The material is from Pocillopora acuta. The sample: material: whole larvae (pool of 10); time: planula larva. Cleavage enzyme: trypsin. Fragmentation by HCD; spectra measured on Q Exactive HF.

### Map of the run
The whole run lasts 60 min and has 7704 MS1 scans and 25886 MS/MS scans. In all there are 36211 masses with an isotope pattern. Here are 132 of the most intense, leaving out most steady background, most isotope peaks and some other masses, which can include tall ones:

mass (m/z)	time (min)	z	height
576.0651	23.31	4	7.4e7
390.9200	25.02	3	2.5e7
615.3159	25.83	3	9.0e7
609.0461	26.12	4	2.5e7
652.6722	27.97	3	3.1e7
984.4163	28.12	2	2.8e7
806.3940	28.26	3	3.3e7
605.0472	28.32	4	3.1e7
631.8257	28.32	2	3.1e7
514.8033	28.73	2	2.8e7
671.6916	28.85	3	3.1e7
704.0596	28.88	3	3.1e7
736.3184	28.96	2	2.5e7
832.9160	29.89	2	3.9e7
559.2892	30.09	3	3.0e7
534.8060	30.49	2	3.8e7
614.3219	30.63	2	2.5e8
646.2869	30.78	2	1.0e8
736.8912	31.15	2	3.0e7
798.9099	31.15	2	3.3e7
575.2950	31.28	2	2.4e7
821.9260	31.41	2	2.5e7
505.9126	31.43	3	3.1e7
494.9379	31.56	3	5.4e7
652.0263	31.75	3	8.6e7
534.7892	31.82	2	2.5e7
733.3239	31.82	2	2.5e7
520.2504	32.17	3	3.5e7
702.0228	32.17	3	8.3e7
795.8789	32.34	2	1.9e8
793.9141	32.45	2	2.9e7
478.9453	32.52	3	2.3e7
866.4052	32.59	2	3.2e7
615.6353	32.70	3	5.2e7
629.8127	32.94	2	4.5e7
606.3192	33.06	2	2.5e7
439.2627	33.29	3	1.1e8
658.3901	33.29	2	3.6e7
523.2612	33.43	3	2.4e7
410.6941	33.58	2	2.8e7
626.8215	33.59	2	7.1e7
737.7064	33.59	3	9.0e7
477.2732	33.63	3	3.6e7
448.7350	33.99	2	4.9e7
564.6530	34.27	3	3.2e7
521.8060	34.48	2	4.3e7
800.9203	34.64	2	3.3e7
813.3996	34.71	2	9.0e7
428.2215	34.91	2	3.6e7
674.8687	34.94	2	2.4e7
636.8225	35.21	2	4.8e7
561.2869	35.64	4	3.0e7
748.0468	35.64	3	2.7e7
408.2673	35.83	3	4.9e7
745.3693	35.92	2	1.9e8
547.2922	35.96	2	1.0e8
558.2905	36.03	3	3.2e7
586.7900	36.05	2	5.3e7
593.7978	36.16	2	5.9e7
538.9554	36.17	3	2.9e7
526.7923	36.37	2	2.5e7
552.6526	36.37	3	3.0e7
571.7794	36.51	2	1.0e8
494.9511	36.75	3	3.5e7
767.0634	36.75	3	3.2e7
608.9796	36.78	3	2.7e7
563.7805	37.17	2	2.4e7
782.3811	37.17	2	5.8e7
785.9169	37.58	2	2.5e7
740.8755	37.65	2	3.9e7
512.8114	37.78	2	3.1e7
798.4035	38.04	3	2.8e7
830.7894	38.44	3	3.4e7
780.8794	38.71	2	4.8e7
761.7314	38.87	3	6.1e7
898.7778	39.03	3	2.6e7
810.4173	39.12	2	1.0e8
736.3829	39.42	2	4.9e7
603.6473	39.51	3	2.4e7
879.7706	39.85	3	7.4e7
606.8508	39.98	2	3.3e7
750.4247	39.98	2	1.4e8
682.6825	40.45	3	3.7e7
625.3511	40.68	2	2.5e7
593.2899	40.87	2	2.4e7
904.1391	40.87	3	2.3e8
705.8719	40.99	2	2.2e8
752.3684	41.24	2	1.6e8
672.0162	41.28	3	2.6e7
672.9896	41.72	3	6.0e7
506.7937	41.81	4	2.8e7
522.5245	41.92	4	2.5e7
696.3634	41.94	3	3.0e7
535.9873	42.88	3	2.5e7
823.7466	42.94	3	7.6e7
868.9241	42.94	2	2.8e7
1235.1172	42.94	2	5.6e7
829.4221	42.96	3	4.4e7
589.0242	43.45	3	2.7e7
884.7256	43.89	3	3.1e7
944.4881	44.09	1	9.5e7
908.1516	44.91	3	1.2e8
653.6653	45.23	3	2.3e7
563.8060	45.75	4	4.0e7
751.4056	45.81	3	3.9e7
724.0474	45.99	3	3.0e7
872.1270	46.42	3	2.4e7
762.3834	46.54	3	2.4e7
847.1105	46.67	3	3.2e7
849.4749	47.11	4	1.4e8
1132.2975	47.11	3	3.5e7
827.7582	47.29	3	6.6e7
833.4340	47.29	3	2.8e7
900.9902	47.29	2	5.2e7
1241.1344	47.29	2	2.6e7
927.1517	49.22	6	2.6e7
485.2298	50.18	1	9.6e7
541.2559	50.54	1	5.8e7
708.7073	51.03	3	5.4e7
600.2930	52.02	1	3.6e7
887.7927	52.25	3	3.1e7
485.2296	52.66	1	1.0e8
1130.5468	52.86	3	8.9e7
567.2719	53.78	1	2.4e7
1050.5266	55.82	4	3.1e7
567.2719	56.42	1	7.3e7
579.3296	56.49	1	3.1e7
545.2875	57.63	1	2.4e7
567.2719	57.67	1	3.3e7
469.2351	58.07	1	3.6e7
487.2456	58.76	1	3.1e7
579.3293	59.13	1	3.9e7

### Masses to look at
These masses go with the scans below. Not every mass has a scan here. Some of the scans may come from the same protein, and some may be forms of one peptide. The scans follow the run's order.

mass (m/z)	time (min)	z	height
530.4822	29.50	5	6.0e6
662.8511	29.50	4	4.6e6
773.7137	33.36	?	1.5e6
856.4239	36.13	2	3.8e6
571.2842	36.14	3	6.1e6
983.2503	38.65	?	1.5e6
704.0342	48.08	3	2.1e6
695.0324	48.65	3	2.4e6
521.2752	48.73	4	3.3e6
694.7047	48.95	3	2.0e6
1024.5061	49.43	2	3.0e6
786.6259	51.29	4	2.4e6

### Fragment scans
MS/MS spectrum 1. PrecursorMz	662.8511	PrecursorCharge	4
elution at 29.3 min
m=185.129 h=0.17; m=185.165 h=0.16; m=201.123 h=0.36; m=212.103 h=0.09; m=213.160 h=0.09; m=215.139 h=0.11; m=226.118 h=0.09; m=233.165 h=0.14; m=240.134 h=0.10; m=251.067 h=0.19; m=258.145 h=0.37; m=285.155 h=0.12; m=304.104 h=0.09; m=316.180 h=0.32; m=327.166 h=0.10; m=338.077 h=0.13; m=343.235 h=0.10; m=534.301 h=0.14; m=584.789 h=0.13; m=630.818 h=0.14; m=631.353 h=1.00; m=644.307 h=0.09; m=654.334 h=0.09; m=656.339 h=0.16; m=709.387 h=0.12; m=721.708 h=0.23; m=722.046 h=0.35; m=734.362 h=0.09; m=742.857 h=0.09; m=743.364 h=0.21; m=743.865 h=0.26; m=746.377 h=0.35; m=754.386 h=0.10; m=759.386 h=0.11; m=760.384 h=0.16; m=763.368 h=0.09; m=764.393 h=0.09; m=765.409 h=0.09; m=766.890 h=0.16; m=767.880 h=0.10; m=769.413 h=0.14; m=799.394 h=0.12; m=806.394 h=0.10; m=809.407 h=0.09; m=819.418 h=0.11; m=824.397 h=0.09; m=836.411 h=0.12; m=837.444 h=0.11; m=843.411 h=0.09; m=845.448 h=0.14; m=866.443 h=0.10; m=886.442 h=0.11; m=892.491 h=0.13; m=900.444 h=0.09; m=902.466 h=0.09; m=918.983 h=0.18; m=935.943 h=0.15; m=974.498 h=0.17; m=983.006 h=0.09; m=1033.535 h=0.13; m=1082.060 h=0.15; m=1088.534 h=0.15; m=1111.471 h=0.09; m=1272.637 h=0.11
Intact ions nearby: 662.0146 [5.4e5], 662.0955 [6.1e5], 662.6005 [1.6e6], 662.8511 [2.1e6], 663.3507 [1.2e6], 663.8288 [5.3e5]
Assignment: SLGLNPTQAEVHKALNEVDPSGSKR with an M+1 precursor (probable, 90%); else SLGLN[+0.9840]PTQAEVHKALNEVDPSGSKR (unlikely, 5%)
From: EF-hand domain-containing protein (pdam_00015538, A0A3M6UFX6, Pocillopora damicornis)
Fragment ions for the leading candidate: {"631.353": "y6", "258.145": "b3", "201.123": "b2", "722.046": "y20+++ M+1", "746.377": "y7", "316.180": "y6++", "721.708": "y20+++", "918.983": "y17++", "185.129": "int(AL)", "974.498": "y9", "1082.060": "y20++", "1088.534": "y10", "845.448": "y8", "534.301": "y5", "769.413": "y14++", "1033.535": "y19++", "285.155": "int(GLN)", "1272.637": "y12", "837.444": "b16++", "327.166": "int(PTQ)", "240.134": "b3-H2O", "212.103": "int(NP)", "983.006": "y18++"}

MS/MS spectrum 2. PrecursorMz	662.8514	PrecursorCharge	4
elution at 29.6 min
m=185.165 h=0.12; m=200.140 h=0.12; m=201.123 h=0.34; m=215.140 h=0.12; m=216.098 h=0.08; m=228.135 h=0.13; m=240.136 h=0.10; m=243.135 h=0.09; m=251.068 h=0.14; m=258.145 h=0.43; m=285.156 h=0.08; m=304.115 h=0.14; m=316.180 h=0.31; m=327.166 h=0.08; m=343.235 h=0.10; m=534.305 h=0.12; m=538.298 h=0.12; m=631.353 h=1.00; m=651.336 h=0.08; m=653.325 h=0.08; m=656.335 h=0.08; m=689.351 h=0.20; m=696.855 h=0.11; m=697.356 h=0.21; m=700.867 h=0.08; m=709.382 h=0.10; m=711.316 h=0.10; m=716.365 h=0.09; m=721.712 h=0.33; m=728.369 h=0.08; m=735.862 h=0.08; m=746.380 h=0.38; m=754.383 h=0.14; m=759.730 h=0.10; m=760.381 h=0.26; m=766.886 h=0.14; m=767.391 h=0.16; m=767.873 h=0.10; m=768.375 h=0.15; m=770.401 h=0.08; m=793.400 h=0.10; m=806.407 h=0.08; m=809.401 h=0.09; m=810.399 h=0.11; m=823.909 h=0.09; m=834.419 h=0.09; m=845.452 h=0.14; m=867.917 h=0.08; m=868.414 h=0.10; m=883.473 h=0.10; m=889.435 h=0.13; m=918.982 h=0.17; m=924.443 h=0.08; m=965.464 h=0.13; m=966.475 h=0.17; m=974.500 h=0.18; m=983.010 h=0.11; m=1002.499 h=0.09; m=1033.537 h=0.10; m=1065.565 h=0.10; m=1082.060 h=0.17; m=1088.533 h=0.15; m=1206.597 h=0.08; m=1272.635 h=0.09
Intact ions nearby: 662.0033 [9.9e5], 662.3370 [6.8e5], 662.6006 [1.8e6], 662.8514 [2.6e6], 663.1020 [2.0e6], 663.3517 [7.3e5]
Assignment: SLGLNPTQAEVHKALNEVDPSGSKR with an M+1 precursor (probable, 95%)
From: EF-hand domain-containing protein (pdam_00015538, A0A3M6UFX6, Pocillopora damicornis)
Fragment ions: {"631.353": "y6", "258.145": "b3", "746.380": "y7", "201.123": "b2", "721.712": "y20+++", "316.180": "y6++", "689.351": "y19+++", "974.500": "y9", "918.982": "y17++", "1082.060": "y20++", "1088.533": "y10", "845.452": "y8", "228.135": "int(LN)", "534.305": "y5", "200.140": "int(KA)", "983.010": "y18++", "883.473": "y16++", "240.136": "b3-H2O", "1033.537": "y19++", "759.730": "y21+++", "728.369": "y7-H2O", "285.156": "int(GLN)", "327.166": "int(PTQ)"}

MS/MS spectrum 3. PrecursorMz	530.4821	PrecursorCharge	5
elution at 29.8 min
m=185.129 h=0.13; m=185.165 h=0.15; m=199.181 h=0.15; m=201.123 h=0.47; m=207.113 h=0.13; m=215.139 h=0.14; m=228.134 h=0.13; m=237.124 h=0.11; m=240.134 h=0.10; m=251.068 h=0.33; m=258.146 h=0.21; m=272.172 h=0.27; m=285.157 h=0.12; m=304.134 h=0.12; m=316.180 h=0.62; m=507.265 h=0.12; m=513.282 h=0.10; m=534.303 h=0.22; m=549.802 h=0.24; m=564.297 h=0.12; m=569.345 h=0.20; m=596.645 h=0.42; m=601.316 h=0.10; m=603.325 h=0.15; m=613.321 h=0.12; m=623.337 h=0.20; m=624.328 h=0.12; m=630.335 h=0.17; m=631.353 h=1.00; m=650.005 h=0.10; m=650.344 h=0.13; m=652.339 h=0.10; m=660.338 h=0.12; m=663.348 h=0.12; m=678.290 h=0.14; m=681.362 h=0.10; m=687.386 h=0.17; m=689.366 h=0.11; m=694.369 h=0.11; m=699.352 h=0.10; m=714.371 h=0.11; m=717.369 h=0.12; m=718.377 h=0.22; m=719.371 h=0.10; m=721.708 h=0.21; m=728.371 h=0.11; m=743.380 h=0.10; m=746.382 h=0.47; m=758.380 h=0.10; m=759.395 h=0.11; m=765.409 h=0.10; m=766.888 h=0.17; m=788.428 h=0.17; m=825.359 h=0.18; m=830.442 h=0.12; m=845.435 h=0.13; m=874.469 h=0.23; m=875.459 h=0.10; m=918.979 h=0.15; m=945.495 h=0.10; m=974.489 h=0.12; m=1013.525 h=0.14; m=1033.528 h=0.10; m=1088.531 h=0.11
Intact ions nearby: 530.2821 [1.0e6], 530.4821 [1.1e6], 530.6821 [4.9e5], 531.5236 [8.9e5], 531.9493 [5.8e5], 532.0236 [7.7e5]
Assignment: SLGLNPTQAEVHKALNEVDPSGSKR with an M+1 precursor (probable, 95%)
From: EF-hand domain-containing protein (pdam_00015538, A0A3M6UFX6, Pocillopora damicornis)
Fragment ions: {"631.353": "y6", "316.180": "y6++", "201.123": "b2", "746.382": "y7", "874.469": "y16-H2O++", "534.303": "y5", "721.708": "y20+++", "258.146": "b3", "918.979": "y17++", "228.134": "int(LN)", "845.435": "y8", "185.129": "int(AL)", "974.489": "y9", "624.328": "b12++", "285.157": "int(GLN)", "689.366": "y19+++", "728.371": "y7-H2O", "1088.531": "y10", "601.316": "y11++", "513.282": "y14+++", "240.134": "b3-H2O", "1033.528": "y19++"}

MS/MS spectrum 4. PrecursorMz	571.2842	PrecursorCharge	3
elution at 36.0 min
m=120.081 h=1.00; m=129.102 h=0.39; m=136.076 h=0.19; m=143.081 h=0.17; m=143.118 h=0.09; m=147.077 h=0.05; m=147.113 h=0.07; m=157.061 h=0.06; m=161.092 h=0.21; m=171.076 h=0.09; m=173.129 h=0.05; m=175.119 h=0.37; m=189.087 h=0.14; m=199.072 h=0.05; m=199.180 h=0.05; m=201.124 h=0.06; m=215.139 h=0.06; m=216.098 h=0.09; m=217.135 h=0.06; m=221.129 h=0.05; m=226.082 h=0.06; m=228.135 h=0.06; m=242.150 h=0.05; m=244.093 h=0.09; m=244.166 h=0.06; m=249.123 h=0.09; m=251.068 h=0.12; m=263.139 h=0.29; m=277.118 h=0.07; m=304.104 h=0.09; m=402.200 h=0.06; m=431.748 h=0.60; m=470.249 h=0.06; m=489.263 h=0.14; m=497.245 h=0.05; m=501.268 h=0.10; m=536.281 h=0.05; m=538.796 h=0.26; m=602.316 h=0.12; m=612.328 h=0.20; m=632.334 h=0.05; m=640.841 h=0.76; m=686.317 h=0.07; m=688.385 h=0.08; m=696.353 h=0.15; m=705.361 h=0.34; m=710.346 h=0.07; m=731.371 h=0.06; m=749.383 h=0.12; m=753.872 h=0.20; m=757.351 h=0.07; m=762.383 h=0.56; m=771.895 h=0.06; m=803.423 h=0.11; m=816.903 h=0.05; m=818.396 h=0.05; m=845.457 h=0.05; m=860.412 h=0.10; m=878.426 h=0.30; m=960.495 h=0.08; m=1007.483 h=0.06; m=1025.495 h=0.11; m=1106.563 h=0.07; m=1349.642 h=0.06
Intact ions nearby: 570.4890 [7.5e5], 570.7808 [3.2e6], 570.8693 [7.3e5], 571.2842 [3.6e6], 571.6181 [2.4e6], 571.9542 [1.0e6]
Assignment: STNEGFVDGLRVFDR (confident, 99%)
From: EF-hand domain-containing protein (pdam_00015538, A0A3M6UFX6, Pocillopora damicornis)
Fragment ions: {"120.081": "F immonium", "640.841": "y11++", "431.748": "y7++", "762.383": "y13++", "175.119": "y1", "705.361": "y12++", "538.796": "y9++", "161.092": "a2", "612.328": "y10++", "753.872": "y13-NH3++", "696.353": "y12-H2O++", "489.263": "y8++", "189.087": "b2", "171.076": "b2-H2O", "244.093": "int(NE)", "216.098": "int(TN)", "960.495": "y8-NH3", "226.082": "int(NE-H2O)", "632.334": "y11-NH3++", "536.281": "y4", "845.457": "y7-NH3"}

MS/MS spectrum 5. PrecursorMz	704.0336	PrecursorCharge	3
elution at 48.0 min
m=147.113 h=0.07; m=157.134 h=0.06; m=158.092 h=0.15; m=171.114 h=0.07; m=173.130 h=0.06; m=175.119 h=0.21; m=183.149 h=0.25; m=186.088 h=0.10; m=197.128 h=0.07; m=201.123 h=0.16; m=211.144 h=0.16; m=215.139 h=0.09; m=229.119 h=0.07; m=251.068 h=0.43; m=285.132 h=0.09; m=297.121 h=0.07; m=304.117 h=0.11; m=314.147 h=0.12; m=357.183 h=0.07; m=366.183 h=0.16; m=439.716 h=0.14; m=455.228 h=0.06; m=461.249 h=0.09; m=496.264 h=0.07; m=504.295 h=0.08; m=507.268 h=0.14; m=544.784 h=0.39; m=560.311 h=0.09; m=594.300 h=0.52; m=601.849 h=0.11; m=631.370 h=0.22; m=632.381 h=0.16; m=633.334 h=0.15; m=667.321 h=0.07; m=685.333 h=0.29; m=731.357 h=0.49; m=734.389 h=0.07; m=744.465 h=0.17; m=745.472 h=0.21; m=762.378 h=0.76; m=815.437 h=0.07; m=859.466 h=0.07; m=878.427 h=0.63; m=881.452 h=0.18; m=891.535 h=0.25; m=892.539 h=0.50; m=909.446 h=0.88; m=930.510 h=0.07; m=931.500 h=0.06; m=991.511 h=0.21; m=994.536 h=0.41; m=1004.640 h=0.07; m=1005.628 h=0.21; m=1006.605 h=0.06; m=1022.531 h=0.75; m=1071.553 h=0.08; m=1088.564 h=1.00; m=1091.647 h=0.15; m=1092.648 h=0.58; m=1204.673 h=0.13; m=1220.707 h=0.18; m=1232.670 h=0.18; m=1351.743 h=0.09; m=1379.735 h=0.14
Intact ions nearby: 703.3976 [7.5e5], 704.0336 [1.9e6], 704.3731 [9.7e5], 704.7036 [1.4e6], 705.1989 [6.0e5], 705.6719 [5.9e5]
Assignment: RISFEEFLPIFHSFGQR (confident, 99%)
From: EF-hand domain-containing protein (pdam_00015538, A0A3M6UFX6, Pocillopora damicornis)
Fragment ions: {"1088.564": "y9", "909.446": "b7", "762.378": "b6", "1022.531": "b8", "878.427": "y7", "594.300": "y5", "731.357": "y6", "994.536": "a8", "544.784": "y9++", "183.149": "int(LP-CO)", "175.119": "y1", "991.511": "y8", "1232.670": "b10", "881.452": "a7", "211.144": "int(LP)", "201.123": "int(IS)", "366.183": "y6++", "158.092": "y1-NH3", "633.334": "b5", "1379.735": "b11", "439.716": "y7++", "507.268": "y4", "1204.673": "a10", "285.132": "int(FH)", "1351.743": "a11", "504.295": "b4", "734.389": "a6", "496.264": "y8++", "173.130": "int(IS-CO)", "455.228": "b7++"}
Probably mixed in: NAQSLFITELLR, 2+, precursor 702.90. Ions: b2 186.088, b3 314.147, y6 744.465, y7 891.535, y9 1091.647

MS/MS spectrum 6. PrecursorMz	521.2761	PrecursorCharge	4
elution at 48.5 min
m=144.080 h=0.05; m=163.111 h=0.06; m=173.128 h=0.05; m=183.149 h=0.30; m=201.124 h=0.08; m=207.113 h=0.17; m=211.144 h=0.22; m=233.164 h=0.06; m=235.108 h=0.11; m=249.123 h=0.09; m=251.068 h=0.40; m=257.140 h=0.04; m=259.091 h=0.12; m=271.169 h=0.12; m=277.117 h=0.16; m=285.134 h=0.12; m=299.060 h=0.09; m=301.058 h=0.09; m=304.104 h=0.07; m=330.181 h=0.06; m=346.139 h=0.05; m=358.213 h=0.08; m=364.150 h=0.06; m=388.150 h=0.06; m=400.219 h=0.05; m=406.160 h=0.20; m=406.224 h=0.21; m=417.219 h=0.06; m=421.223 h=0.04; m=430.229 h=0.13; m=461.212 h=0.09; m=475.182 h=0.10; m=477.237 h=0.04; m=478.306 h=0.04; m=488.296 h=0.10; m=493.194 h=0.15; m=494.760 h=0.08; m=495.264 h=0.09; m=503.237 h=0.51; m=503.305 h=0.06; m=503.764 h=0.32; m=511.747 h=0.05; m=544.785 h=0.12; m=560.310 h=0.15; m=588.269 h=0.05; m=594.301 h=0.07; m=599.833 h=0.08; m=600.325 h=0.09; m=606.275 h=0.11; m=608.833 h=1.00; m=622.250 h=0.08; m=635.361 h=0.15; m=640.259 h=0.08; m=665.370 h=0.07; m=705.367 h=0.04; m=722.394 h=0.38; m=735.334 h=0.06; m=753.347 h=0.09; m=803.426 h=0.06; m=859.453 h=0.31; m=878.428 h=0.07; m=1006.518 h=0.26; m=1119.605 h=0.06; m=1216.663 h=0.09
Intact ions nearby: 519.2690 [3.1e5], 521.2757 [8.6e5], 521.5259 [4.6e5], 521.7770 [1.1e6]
Assignment: ISFEEFLPIFHSFGQRK (confident, 99%)
From: EF-hand domain-containing protein (pdam_00015538, A0A3M6UFX6, Pocillopora damicornis)
Fragment ions: {"608.833": "y10++", "722.394": "y6", "503.764": "y8++", "859.453": "y7", "183.149": "int(LP-CO)", "1006.518": "y8", "211.144": "int(LP)", "406.224": "y10+++", "406.160": "int(FEE)", "207.113": "int(SF-CO)", "277.117": "int(FE)", "560.310": "y9++", "635.361": "y5", "493.194": "int(SFEE)", "430.229": "y7++", "285.134": "int(FH)", "259.091": "int(EE)", "235.108": "int(SF)", "606.275": "b5", "488.296": "y4", "600.325": "y10-NH3++", "753.347": "b6", "249.123": "int(FE-CO)", "495.264": "y8-H2O++ M+1", "1216.663": "y10", "358.213": "int(FLP)", "201.124": "b2", "599.833": "y10-H2O++", "494.760": "y8-H2O++", "665.370": "y11++", "364.150": "int(SFE)", "803.426": "y13++", "330.181": "b3-H2O", "388.150": "int(FEE-H2O)", "735.334": "b6-H2O", "1119.605": "y9", "588.269": "b5-H2O", "173.128": "a2", "346.139": "int(SFE-H2O)", "257.140": "int(FH-CO)", "705.367": "y6-NH3", "421.223": "y7-H2O++", "477.237": "b4"}

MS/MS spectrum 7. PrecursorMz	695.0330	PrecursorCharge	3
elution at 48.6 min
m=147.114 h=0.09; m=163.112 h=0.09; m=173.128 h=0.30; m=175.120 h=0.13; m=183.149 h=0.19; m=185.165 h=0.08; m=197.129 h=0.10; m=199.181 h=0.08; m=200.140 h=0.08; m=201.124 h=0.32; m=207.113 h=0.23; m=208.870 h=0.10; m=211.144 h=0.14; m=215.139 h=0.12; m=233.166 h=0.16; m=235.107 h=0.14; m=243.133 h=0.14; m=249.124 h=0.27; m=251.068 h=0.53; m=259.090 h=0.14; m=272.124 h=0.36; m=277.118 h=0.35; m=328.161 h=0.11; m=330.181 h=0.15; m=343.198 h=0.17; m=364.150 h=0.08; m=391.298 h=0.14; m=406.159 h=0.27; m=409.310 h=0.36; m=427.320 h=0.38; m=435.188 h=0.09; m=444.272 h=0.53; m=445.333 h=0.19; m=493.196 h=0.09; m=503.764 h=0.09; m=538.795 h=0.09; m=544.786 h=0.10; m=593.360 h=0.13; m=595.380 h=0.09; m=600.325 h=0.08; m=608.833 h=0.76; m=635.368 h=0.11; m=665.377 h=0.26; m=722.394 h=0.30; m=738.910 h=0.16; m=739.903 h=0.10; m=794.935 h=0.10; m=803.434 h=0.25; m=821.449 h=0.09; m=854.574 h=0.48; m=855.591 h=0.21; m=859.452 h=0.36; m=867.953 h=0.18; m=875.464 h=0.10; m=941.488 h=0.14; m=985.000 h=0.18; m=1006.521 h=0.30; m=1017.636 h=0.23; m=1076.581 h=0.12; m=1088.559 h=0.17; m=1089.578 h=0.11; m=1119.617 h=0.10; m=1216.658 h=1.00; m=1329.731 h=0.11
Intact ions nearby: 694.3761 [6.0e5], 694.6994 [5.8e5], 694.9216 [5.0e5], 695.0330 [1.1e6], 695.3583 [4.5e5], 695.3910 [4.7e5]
Assignment: ISFEEFLPIFHSFGQRK with an M+1 precursor (confident, 99%)
From: EF-hand domain-containing protein (pdam_00015538, A0A3M6UFX6, Pocillopora damicornis)
Fragment ions: {"1216.658": "y10", "608.833": "y10++", "859.452": "y7", "277.118": "int(FE)", "201.124": "b2", "722.394": "y6", "1006.521": "y8", "173.128": "a2", "406.159": "int(FEE)", "249.124": "int(FE-CO)", "665.377": "y11++", "803.434": "y13++", "207.113": "int(SF-CO)", "183.149": "int(LP-CO)", "867.953": "y14++", "985.000": "y16++", "738.910": "y12++", "330.181": "b3-H2O", "941.488": "y15++", "235.107": "int(SF)", "259.090": "int(EE)", "211.144": "int(LP)", "1076.581": "b9", "635.368": "y5", "1329.731": "y11", "1119.617": "y9", "493.196": "int(SFEE)", "503.764": "y8++", "147.114": "y1", "364.150": "int(SFE)", "600.325": "y10-NH3++"}

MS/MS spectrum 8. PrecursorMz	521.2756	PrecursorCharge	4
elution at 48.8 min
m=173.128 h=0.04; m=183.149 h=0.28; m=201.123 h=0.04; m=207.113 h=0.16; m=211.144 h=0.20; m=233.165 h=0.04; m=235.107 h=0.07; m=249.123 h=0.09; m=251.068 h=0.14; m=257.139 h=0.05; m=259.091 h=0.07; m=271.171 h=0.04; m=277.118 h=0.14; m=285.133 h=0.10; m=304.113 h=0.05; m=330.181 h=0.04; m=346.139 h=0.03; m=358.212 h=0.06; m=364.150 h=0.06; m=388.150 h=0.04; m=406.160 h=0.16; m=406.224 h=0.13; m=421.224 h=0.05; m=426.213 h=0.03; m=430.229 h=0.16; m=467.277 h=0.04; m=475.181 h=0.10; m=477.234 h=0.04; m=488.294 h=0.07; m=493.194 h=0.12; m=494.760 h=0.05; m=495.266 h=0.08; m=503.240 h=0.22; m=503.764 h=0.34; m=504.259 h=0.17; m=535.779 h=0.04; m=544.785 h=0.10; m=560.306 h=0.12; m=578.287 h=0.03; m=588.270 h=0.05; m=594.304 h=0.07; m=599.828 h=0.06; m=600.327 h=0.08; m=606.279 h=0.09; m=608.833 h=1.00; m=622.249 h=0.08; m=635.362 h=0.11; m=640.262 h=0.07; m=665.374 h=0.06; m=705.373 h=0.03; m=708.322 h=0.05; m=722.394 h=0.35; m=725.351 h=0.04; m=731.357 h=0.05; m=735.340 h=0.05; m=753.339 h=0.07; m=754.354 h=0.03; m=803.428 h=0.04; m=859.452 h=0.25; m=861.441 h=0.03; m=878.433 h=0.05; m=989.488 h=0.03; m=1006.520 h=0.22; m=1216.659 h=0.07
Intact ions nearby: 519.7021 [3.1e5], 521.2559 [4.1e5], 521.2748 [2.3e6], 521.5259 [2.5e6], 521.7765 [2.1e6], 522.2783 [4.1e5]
The same precursor as scan 6 and at about the same time. Recurring here: that scan's y8, y8++, y9++, y10, y10++, y10+++, y11++ and y13++.
Assignment: ISFEEFLPIFHSFGQRK (confident, 99%)
From: EF-hand domain-containing protein (pdam_00015538, A0A3M6UFX6, Pocillopora damicornis)
Fragment ions: {"608.833": "y10++", "722.394": "y6", "503.764": "y8++", "183.149": "int(LP-CO)", "859.452": "y7", "1006.520": "y8", "211.144": "int(LP)", "430.229": "y7++", "207.113": "int(SF-CO)", "406.160": "int(FEE)", "277.118": "int(FE)", "406.224": "y10+++", "493.194": "int(SFEE)", "560.306": "y9++", "635.362": "y5", "285.133": "int(FH)", "606.279": "b5", "249.123": "int(FE-CO)", "600.327": "y10-H2O++ M+1", "488.294": "y4", "753.339": "b6", "235.107": "int(SF)", "1216.659": "y10", "259.091": "int(EE)", "599.828": "y10-H2O++", "358.212": "int(FLP)", "364.150": "int(SFE)", "665.374": "y11++", "421.224": "y7-H2O++", "735.340": "b6-H2O", "257.139": "int(FH-CO)", "588.270": "b5-H2O", "494.760": "y8-H2O++", "173.128": "a2", "388.150": "int(FEE-H2O)", "201.123": "b2", "330.181": "b3-H2O", "803.428": "y13++", "477.234": "b4", "725.351": "a6", "346.139": "int(SFE-H2O)", "705.373": "y6-NH3", "989.488": "y8-NH3"}

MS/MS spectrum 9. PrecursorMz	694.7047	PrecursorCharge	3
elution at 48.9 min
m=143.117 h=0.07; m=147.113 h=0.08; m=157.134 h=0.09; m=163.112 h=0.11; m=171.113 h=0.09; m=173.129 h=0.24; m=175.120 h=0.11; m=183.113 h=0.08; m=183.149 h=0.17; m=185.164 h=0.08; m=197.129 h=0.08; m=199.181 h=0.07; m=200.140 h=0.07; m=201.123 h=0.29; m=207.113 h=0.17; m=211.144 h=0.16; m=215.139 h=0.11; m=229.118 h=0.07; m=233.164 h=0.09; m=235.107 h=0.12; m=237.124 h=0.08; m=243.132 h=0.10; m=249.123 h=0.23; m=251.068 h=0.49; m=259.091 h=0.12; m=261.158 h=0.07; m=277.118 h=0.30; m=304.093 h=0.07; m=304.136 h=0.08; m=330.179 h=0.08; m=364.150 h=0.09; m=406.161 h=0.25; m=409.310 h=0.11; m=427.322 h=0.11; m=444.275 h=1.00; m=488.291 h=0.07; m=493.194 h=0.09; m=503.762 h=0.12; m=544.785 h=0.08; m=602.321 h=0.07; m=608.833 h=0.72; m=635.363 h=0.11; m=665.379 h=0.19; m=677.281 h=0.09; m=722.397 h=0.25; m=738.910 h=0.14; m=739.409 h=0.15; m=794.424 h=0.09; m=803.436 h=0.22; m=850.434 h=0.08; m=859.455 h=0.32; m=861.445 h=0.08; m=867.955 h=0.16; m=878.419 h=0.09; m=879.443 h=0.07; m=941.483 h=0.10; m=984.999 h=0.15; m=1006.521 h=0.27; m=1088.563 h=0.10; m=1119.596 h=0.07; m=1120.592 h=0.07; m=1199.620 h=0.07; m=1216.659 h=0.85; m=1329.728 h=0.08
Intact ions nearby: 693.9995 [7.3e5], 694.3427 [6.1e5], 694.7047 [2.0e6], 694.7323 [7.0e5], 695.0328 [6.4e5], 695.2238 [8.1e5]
Same neutral mass as scan 6, at another charge and at about the same time. Recurring here: that scan's y7, y8, y8++, y9, y10, y10++, y11++ and y13++.
Assignment: ISFEEFLPIFHSFGQRK (probable, 90%)
From: EF-hand domain-containing protein (pdam_00015538, A0A3M6UFX6, Pocillopora damicornis)
Fragment ions: {"1216.659": "y10", "608.833": "y10++", "859.455": "y7", "277.118": "int(FE)", "201.123": "b2", "1006.521": "y8", "722.397": "y6", "406.161": "int(FEE)", "173.129": "a2", "249.123": "int(FE-CO)", "803.436": "y13++", "665.379": "y11++", "183.149": "int(LP-CO)", "207.113": "int(SF-CO)", "211.144": "int(LP)", "867.955": "y14++", "739.409": "y12++ M+1", "984.999": "y16++", "738.910": "y12++", "259.091": "int(EE)", "235.107": "int(SF)", "503.762": "y8++", "635.363": "y5", "941.483": "y15++", "794.424": "y13-H2O++", "493.194": "int(SFEE)", "364.150": "int(SFE)", "233.164": "int(FL-CO)", "330.179": "b3-H2O", "147.113": "y1", "183.113": "b2-H2O", "1329.728": "y11", "1120.592": "y9 M+1", "1199.620": "y10-NH3", "1119.596": "y9", "261.158": "int(FL)", "488.291": "y4"}

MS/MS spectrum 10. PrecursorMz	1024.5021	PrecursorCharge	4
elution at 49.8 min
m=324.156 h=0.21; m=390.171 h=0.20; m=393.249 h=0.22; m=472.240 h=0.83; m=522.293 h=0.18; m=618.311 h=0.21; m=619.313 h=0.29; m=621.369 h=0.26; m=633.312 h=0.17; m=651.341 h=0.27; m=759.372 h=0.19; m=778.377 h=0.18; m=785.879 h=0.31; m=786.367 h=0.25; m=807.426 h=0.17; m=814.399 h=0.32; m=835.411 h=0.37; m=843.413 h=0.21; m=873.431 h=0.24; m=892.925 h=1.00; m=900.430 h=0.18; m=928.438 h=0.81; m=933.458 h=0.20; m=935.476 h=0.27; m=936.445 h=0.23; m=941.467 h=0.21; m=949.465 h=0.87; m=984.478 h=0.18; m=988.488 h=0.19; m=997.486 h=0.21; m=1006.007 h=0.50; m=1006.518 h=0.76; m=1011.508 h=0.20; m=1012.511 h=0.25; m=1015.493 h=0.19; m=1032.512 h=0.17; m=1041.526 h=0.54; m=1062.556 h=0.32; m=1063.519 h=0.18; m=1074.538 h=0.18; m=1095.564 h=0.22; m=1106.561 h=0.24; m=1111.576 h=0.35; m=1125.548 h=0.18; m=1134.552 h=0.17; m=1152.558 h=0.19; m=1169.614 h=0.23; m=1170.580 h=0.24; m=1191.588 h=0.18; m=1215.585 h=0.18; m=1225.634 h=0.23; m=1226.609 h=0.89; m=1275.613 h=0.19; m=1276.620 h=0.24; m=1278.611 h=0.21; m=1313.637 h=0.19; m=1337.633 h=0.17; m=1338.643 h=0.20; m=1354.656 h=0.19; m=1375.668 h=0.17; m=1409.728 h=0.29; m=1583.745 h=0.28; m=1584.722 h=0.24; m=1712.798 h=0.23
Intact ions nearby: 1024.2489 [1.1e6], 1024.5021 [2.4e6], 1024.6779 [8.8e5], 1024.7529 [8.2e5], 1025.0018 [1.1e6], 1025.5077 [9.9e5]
Assignment: HVLTGLGEKM[+15.9949]TEEEVDLLLSGLEDNQGQINYEEFVK with an M+2 precursor (possible, 50%); else HVLTGLGEKM[+15.9949]TEEEVDLLLSGLEDN[+0.9840]QGQINYEEFVK with an M+1 precursor (possible, 45%)
From: EF-hand domain-containing protein (pdam_00015538, A0A3M6UFX6, Pocillopora damicornis)
Fragment ions for the leading candidate: {"892.925": "b16++", "1226.609": "y10", "949.465": "b17++", "928.438": "y7", "1006.518": "b18++ M+1", "1041.526": "y8", "1006.007": "b18++", "835.411": "b15++", "814.399": "y6", "1062.556": "b19++", "785.879": "b14++", "1583.745": "y13", "651.341": "y5", "621.369": "b6", "1712.798": "y14", "393.249": "y3", "997.486": "b18-NH3++", "1338.643": "y11-NH3 M+1", "1152.558": "y9-NH3", "1354.656": "y11", "522.293": "y4", "1125.548": "b21-H2O++", "1337.633": "y11-NH3", "807.426": "b8", "633.312": "b17+++"}

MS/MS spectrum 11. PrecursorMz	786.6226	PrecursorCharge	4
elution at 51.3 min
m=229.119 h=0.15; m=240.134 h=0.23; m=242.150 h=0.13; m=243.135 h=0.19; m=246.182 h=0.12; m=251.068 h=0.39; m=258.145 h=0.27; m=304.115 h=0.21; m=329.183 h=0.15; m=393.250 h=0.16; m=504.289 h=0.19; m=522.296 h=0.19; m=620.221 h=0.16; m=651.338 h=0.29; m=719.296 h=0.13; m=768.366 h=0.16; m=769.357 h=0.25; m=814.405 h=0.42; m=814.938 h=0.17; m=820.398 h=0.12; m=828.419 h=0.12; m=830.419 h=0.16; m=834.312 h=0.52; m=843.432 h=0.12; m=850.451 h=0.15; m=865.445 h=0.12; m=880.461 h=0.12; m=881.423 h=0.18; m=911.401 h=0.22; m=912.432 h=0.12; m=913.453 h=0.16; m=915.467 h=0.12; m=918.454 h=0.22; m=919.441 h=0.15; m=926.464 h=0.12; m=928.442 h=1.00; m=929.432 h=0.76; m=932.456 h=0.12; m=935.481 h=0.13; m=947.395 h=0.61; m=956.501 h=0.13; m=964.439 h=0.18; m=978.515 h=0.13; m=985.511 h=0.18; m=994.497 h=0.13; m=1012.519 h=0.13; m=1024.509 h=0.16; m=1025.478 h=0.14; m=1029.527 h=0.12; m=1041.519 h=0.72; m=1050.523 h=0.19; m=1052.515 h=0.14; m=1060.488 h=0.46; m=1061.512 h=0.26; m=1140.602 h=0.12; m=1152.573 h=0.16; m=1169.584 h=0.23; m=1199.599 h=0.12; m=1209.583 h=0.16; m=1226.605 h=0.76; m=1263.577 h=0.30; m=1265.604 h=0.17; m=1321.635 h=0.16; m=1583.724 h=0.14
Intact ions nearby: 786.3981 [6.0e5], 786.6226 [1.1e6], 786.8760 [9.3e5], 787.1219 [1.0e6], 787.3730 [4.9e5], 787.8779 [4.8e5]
Assignment: MTEEEVDLLLSGLEDNQGQINYEEFVK with an M+1 precursor (likely, 80%); else MTEEEVDLLLSGLEDN[+0.9840]QGQINYEEFVK (unlikely, 15%)
From: EF-hand domain-containing protein (pdam_00015538, A0A3M6UFX6, Pocillopora damicornis)
Fragment ions for the leading candidate: {"928.442": "y7", "1226.605": "y10", "1041.519": "y8", "947.395": "b8", "834.312": "b7", "1060.488": "b9", "814.405": "y6", "651.338": "y5", "258.145": "int(LSG)", "240.134": "int(LSG-H2O)", "1169.584": "y9", "911.401": "y7-NH3", "522.296": "y4", "504.289": "y4-H2O", "243.135": "int(LE)", "1209.583": "y10-NH3", "1152.573": "y9-NH3", "620.221": "b5", "393.250": "y3", "1024.509": "y8-NH3", "229.119": "int(EV)", "1583.724": "y13", "242.150": "int(QI)", "719.296": "b6", "246.182": "y2"}

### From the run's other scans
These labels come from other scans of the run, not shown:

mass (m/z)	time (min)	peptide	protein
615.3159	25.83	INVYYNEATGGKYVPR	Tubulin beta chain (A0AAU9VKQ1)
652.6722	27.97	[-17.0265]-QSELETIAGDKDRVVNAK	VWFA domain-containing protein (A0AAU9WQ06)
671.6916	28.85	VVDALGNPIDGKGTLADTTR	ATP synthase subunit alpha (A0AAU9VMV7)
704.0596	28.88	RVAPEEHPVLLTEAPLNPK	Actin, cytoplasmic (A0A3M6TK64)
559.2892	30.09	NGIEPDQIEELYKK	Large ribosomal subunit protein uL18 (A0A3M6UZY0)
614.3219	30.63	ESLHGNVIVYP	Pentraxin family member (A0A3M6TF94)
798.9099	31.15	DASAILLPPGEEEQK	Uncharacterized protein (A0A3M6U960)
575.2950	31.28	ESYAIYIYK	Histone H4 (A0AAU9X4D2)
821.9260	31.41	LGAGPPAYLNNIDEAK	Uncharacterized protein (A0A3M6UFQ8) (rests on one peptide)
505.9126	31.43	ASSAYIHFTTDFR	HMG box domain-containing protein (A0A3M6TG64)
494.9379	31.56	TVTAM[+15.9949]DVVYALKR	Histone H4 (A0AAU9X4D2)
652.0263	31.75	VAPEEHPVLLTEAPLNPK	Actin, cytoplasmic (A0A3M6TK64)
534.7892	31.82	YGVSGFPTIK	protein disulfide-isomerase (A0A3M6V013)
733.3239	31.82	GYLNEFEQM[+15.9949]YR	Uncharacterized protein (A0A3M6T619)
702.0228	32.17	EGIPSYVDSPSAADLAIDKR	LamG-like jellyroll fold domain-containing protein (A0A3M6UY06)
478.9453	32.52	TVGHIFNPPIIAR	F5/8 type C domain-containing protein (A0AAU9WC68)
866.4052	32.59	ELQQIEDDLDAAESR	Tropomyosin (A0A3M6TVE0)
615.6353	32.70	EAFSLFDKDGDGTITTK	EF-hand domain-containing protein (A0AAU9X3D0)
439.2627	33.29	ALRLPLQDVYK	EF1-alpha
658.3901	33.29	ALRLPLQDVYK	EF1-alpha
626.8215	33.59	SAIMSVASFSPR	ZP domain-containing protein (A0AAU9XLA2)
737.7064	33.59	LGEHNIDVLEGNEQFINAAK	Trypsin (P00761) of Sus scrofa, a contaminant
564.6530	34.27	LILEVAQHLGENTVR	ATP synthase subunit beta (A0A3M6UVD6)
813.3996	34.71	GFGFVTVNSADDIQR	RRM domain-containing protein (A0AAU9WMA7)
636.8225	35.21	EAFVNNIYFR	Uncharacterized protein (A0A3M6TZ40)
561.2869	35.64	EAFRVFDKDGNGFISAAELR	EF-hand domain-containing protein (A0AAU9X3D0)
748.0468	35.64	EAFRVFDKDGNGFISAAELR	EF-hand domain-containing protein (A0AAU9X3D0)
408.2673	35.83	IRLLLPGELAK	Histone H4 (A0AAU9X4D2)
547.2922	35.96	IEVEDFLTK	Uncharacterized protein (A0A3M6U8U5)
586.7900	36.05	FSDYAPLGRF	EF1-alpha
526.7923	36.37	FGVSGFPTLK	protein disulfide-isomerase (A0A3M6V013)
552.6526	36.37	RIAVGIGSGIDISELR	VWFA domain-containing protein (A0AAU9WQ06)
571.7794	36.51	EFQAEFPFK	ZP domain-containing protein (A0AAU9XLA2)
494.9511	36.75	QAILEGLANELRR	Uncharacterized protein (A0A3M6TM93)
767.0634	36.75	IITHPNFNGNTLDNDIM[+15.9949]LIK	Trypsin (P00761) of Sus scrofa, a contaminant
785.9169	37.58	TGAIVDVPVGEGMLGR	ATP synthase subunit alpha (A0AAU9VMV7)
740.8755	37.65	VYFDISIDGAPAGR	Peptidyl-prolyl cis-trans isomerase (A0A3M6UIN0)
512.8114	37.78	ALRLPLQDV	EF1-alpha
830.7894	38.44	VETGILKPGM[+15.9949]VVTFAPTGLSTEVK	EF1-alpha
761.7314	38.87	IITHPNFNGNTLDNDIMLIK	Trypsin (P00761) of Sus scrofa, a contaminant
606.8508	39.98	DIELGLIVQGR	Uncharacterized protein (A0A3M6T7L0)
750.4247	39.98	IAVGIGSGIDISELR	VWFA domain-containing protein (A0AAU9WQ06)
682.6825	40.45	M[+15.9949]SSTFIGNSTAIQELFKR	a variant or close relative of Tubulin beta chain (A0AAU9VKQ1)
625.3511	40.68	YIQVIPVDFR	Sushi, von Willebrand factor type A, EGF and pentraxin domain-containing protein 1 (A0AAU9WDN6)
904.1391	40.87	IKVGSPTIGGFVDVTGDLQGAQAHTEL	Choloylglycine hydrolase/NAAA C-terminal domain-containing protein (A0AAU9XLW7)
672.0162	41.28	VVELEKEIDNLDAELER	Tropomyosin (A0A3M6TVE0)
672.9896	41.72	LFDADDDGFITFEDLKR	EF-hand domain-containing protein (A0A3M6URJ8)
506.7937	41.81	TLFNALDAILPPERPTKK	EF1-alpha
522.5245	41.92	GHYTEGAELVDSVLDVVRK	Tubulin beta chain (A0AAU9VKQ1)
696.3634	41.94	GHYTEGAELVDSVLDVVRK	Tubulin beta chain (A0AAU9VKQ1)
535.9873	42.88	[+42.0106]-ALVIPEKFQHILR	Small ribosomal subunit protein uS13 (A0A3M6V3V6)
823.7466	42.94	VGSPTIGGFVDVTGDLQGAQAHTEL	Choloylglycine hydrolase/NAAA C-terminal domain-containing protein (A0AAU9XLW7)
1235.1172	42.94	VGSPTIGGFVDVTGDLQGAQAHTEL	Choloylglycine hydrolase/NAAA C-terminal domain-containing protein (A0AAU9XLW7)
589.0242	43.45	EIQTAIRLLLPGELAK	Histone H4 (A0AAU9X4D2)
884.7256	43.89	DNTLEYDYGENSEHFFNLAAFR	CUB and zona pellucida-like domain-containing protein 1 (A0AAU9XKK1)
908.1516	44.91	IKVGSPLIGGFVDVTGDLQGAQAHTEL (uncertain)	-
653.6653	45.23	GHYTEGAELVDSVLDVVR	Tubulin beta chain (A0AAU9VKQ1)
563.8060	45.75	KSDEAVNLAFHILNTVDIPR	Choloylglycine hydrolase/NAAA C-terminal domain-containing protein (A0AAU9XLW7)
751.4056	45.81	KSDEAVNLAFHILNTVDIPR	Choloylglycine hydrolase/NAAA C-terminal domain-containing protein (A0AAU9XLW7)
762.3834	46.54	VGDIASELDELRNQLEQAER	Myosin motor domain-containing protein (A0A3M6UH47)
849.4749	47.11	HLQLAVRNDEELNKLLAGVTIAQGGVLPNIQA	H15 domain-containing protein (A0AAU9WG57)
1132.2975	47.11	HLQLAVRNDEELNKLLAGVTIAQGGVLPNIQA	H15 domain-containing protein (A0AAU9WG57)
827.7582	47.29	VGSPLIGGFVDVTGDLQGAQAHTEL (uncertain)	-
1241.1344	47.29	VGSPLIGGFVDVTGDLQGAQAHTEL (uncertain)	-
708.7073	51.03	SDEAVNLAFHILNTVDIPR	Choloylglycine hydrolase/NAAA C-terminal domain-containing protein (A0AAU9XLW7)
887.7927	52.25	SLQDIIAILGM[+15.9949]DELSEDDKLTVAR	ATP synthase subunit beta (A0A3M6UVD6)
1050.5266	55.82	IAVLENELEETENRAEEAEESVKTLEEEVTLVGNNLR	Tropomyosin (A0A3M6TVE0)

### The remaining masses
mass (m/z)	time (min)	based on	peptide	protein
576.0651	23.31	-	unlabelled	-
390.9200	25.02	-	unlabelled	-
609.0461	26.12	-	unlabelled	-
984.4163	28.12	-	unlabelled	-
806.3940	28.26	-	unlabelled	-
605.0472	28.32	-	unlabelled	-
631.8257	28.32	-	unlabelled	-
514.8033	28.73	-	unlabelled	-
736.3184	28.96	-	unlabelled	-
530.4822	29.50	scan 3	SLGLNPTQAEVHKALNEVDPSGSKR with an M+1 precursor	EF-hand domain-containing protein (A0A3M6UFX6)
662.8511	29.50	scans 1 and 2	SLGLNPTQAEVHKALNEVDPSGSKR with an M+1 precursor	EF-hand domain-containing protein (A0A3M6UFX6)
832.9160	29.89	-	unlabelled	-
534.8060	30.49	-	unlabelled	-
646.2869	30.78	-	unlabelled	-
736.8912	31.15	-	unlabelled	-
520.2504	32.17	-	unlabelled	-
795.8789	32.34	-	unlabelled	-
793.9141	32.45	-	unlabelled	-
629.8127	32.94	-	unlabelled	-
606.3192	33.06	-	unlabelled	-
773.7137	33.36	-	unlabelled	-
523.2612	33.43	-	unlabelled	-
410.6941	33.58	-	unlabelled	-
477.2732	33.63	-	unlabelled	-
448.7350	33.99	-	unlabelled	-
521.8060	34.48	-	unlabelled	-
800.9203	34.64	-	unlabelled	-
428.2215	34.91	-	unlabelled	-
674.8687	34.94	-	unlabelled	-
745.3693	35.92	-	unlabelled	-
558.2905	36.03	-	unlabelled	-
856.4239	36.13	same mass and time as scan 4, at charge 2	STNEGFVDGLRVFDR	EF-hand domain-containing protein (A0A3M6UFX6)
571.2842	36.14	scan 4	STNEGFVDGLRVFDR	EF-hand domain-containing protein (A0A3M6UFX6)
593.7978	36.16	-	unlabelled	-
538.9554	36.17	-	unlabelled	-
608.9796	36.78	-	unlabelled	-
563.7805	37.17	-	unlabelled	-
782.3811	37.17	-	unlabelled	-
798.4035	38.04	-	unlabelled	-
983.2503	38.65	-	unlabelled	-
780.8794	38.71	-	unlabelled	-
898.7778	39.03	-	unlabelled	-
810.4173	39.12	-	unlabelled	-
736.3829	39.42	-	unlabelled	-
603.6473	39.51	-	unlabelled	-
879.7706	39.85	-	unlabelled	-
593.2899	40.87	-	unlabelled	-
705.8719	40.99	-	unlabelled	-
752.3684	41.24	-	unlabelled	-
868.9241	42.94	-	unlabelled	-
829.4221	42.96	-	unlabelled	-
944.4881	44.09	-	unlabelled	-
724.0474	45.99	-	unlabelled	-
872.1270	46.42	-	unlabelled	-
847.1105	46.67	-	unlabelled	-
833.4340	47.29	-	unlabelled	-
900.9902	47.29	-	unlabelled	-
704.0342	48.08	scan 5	RISFEEFLPIFHSFGQR	EF-hand domain-containing protein (A0A3M6UFX6)
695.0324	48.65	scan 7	ISFEEFLPIFHSFGQRK with an M+1 precursor	EF-hand domain-containing protein (A0A3M6UFX6)
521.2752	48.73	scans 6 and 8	ISFEEFLPIFHSFGQRK	EF-hand domain-containing protein (A0A3M6UFX6)
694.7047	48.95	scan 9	ISFEEFLPIFHSFGQRK	EF-hand domain-containing protein (A0A3M6UFX6)
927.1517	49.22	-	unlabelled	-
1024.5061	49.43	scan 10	HVLTGLGEKM[+15.9949]TEEEVDLLLSGLEDNQGQINYEEFVK with an M+2 precursor (uncertain)	EF-hand domain-containing protein (A0A3M6UFX6)
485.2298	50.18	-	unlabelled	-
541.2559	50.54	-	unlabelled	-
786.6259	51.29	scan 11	MTEEEVDLLLSGLEDNQGQINYEEFVK with an M+1 precursor (uncertain)	EF-hand domain-containing protein (A0A3M6UFX6)
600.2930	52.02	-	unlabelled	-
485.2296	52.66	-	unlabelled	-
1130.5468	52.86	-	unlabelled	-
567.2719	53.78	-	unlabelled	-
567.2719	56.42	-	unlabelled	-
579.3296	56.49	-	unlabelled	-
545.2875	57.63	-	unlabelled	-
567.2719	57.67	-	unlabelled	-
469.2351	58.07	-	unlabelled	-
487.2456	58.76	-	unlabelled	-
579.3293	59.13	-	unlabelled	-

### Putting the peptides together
- Scans 1, 2, 3, 4, 5, 6, 7, 8, 9, 10 and 11: 6 peptides of EF-hand domain-containing protein (pdam_00015538, A0A3M6UFX6, Pocillopora damicornis). These scans cover residues 22-63, 67-81 and 94-129 of its 134 residues.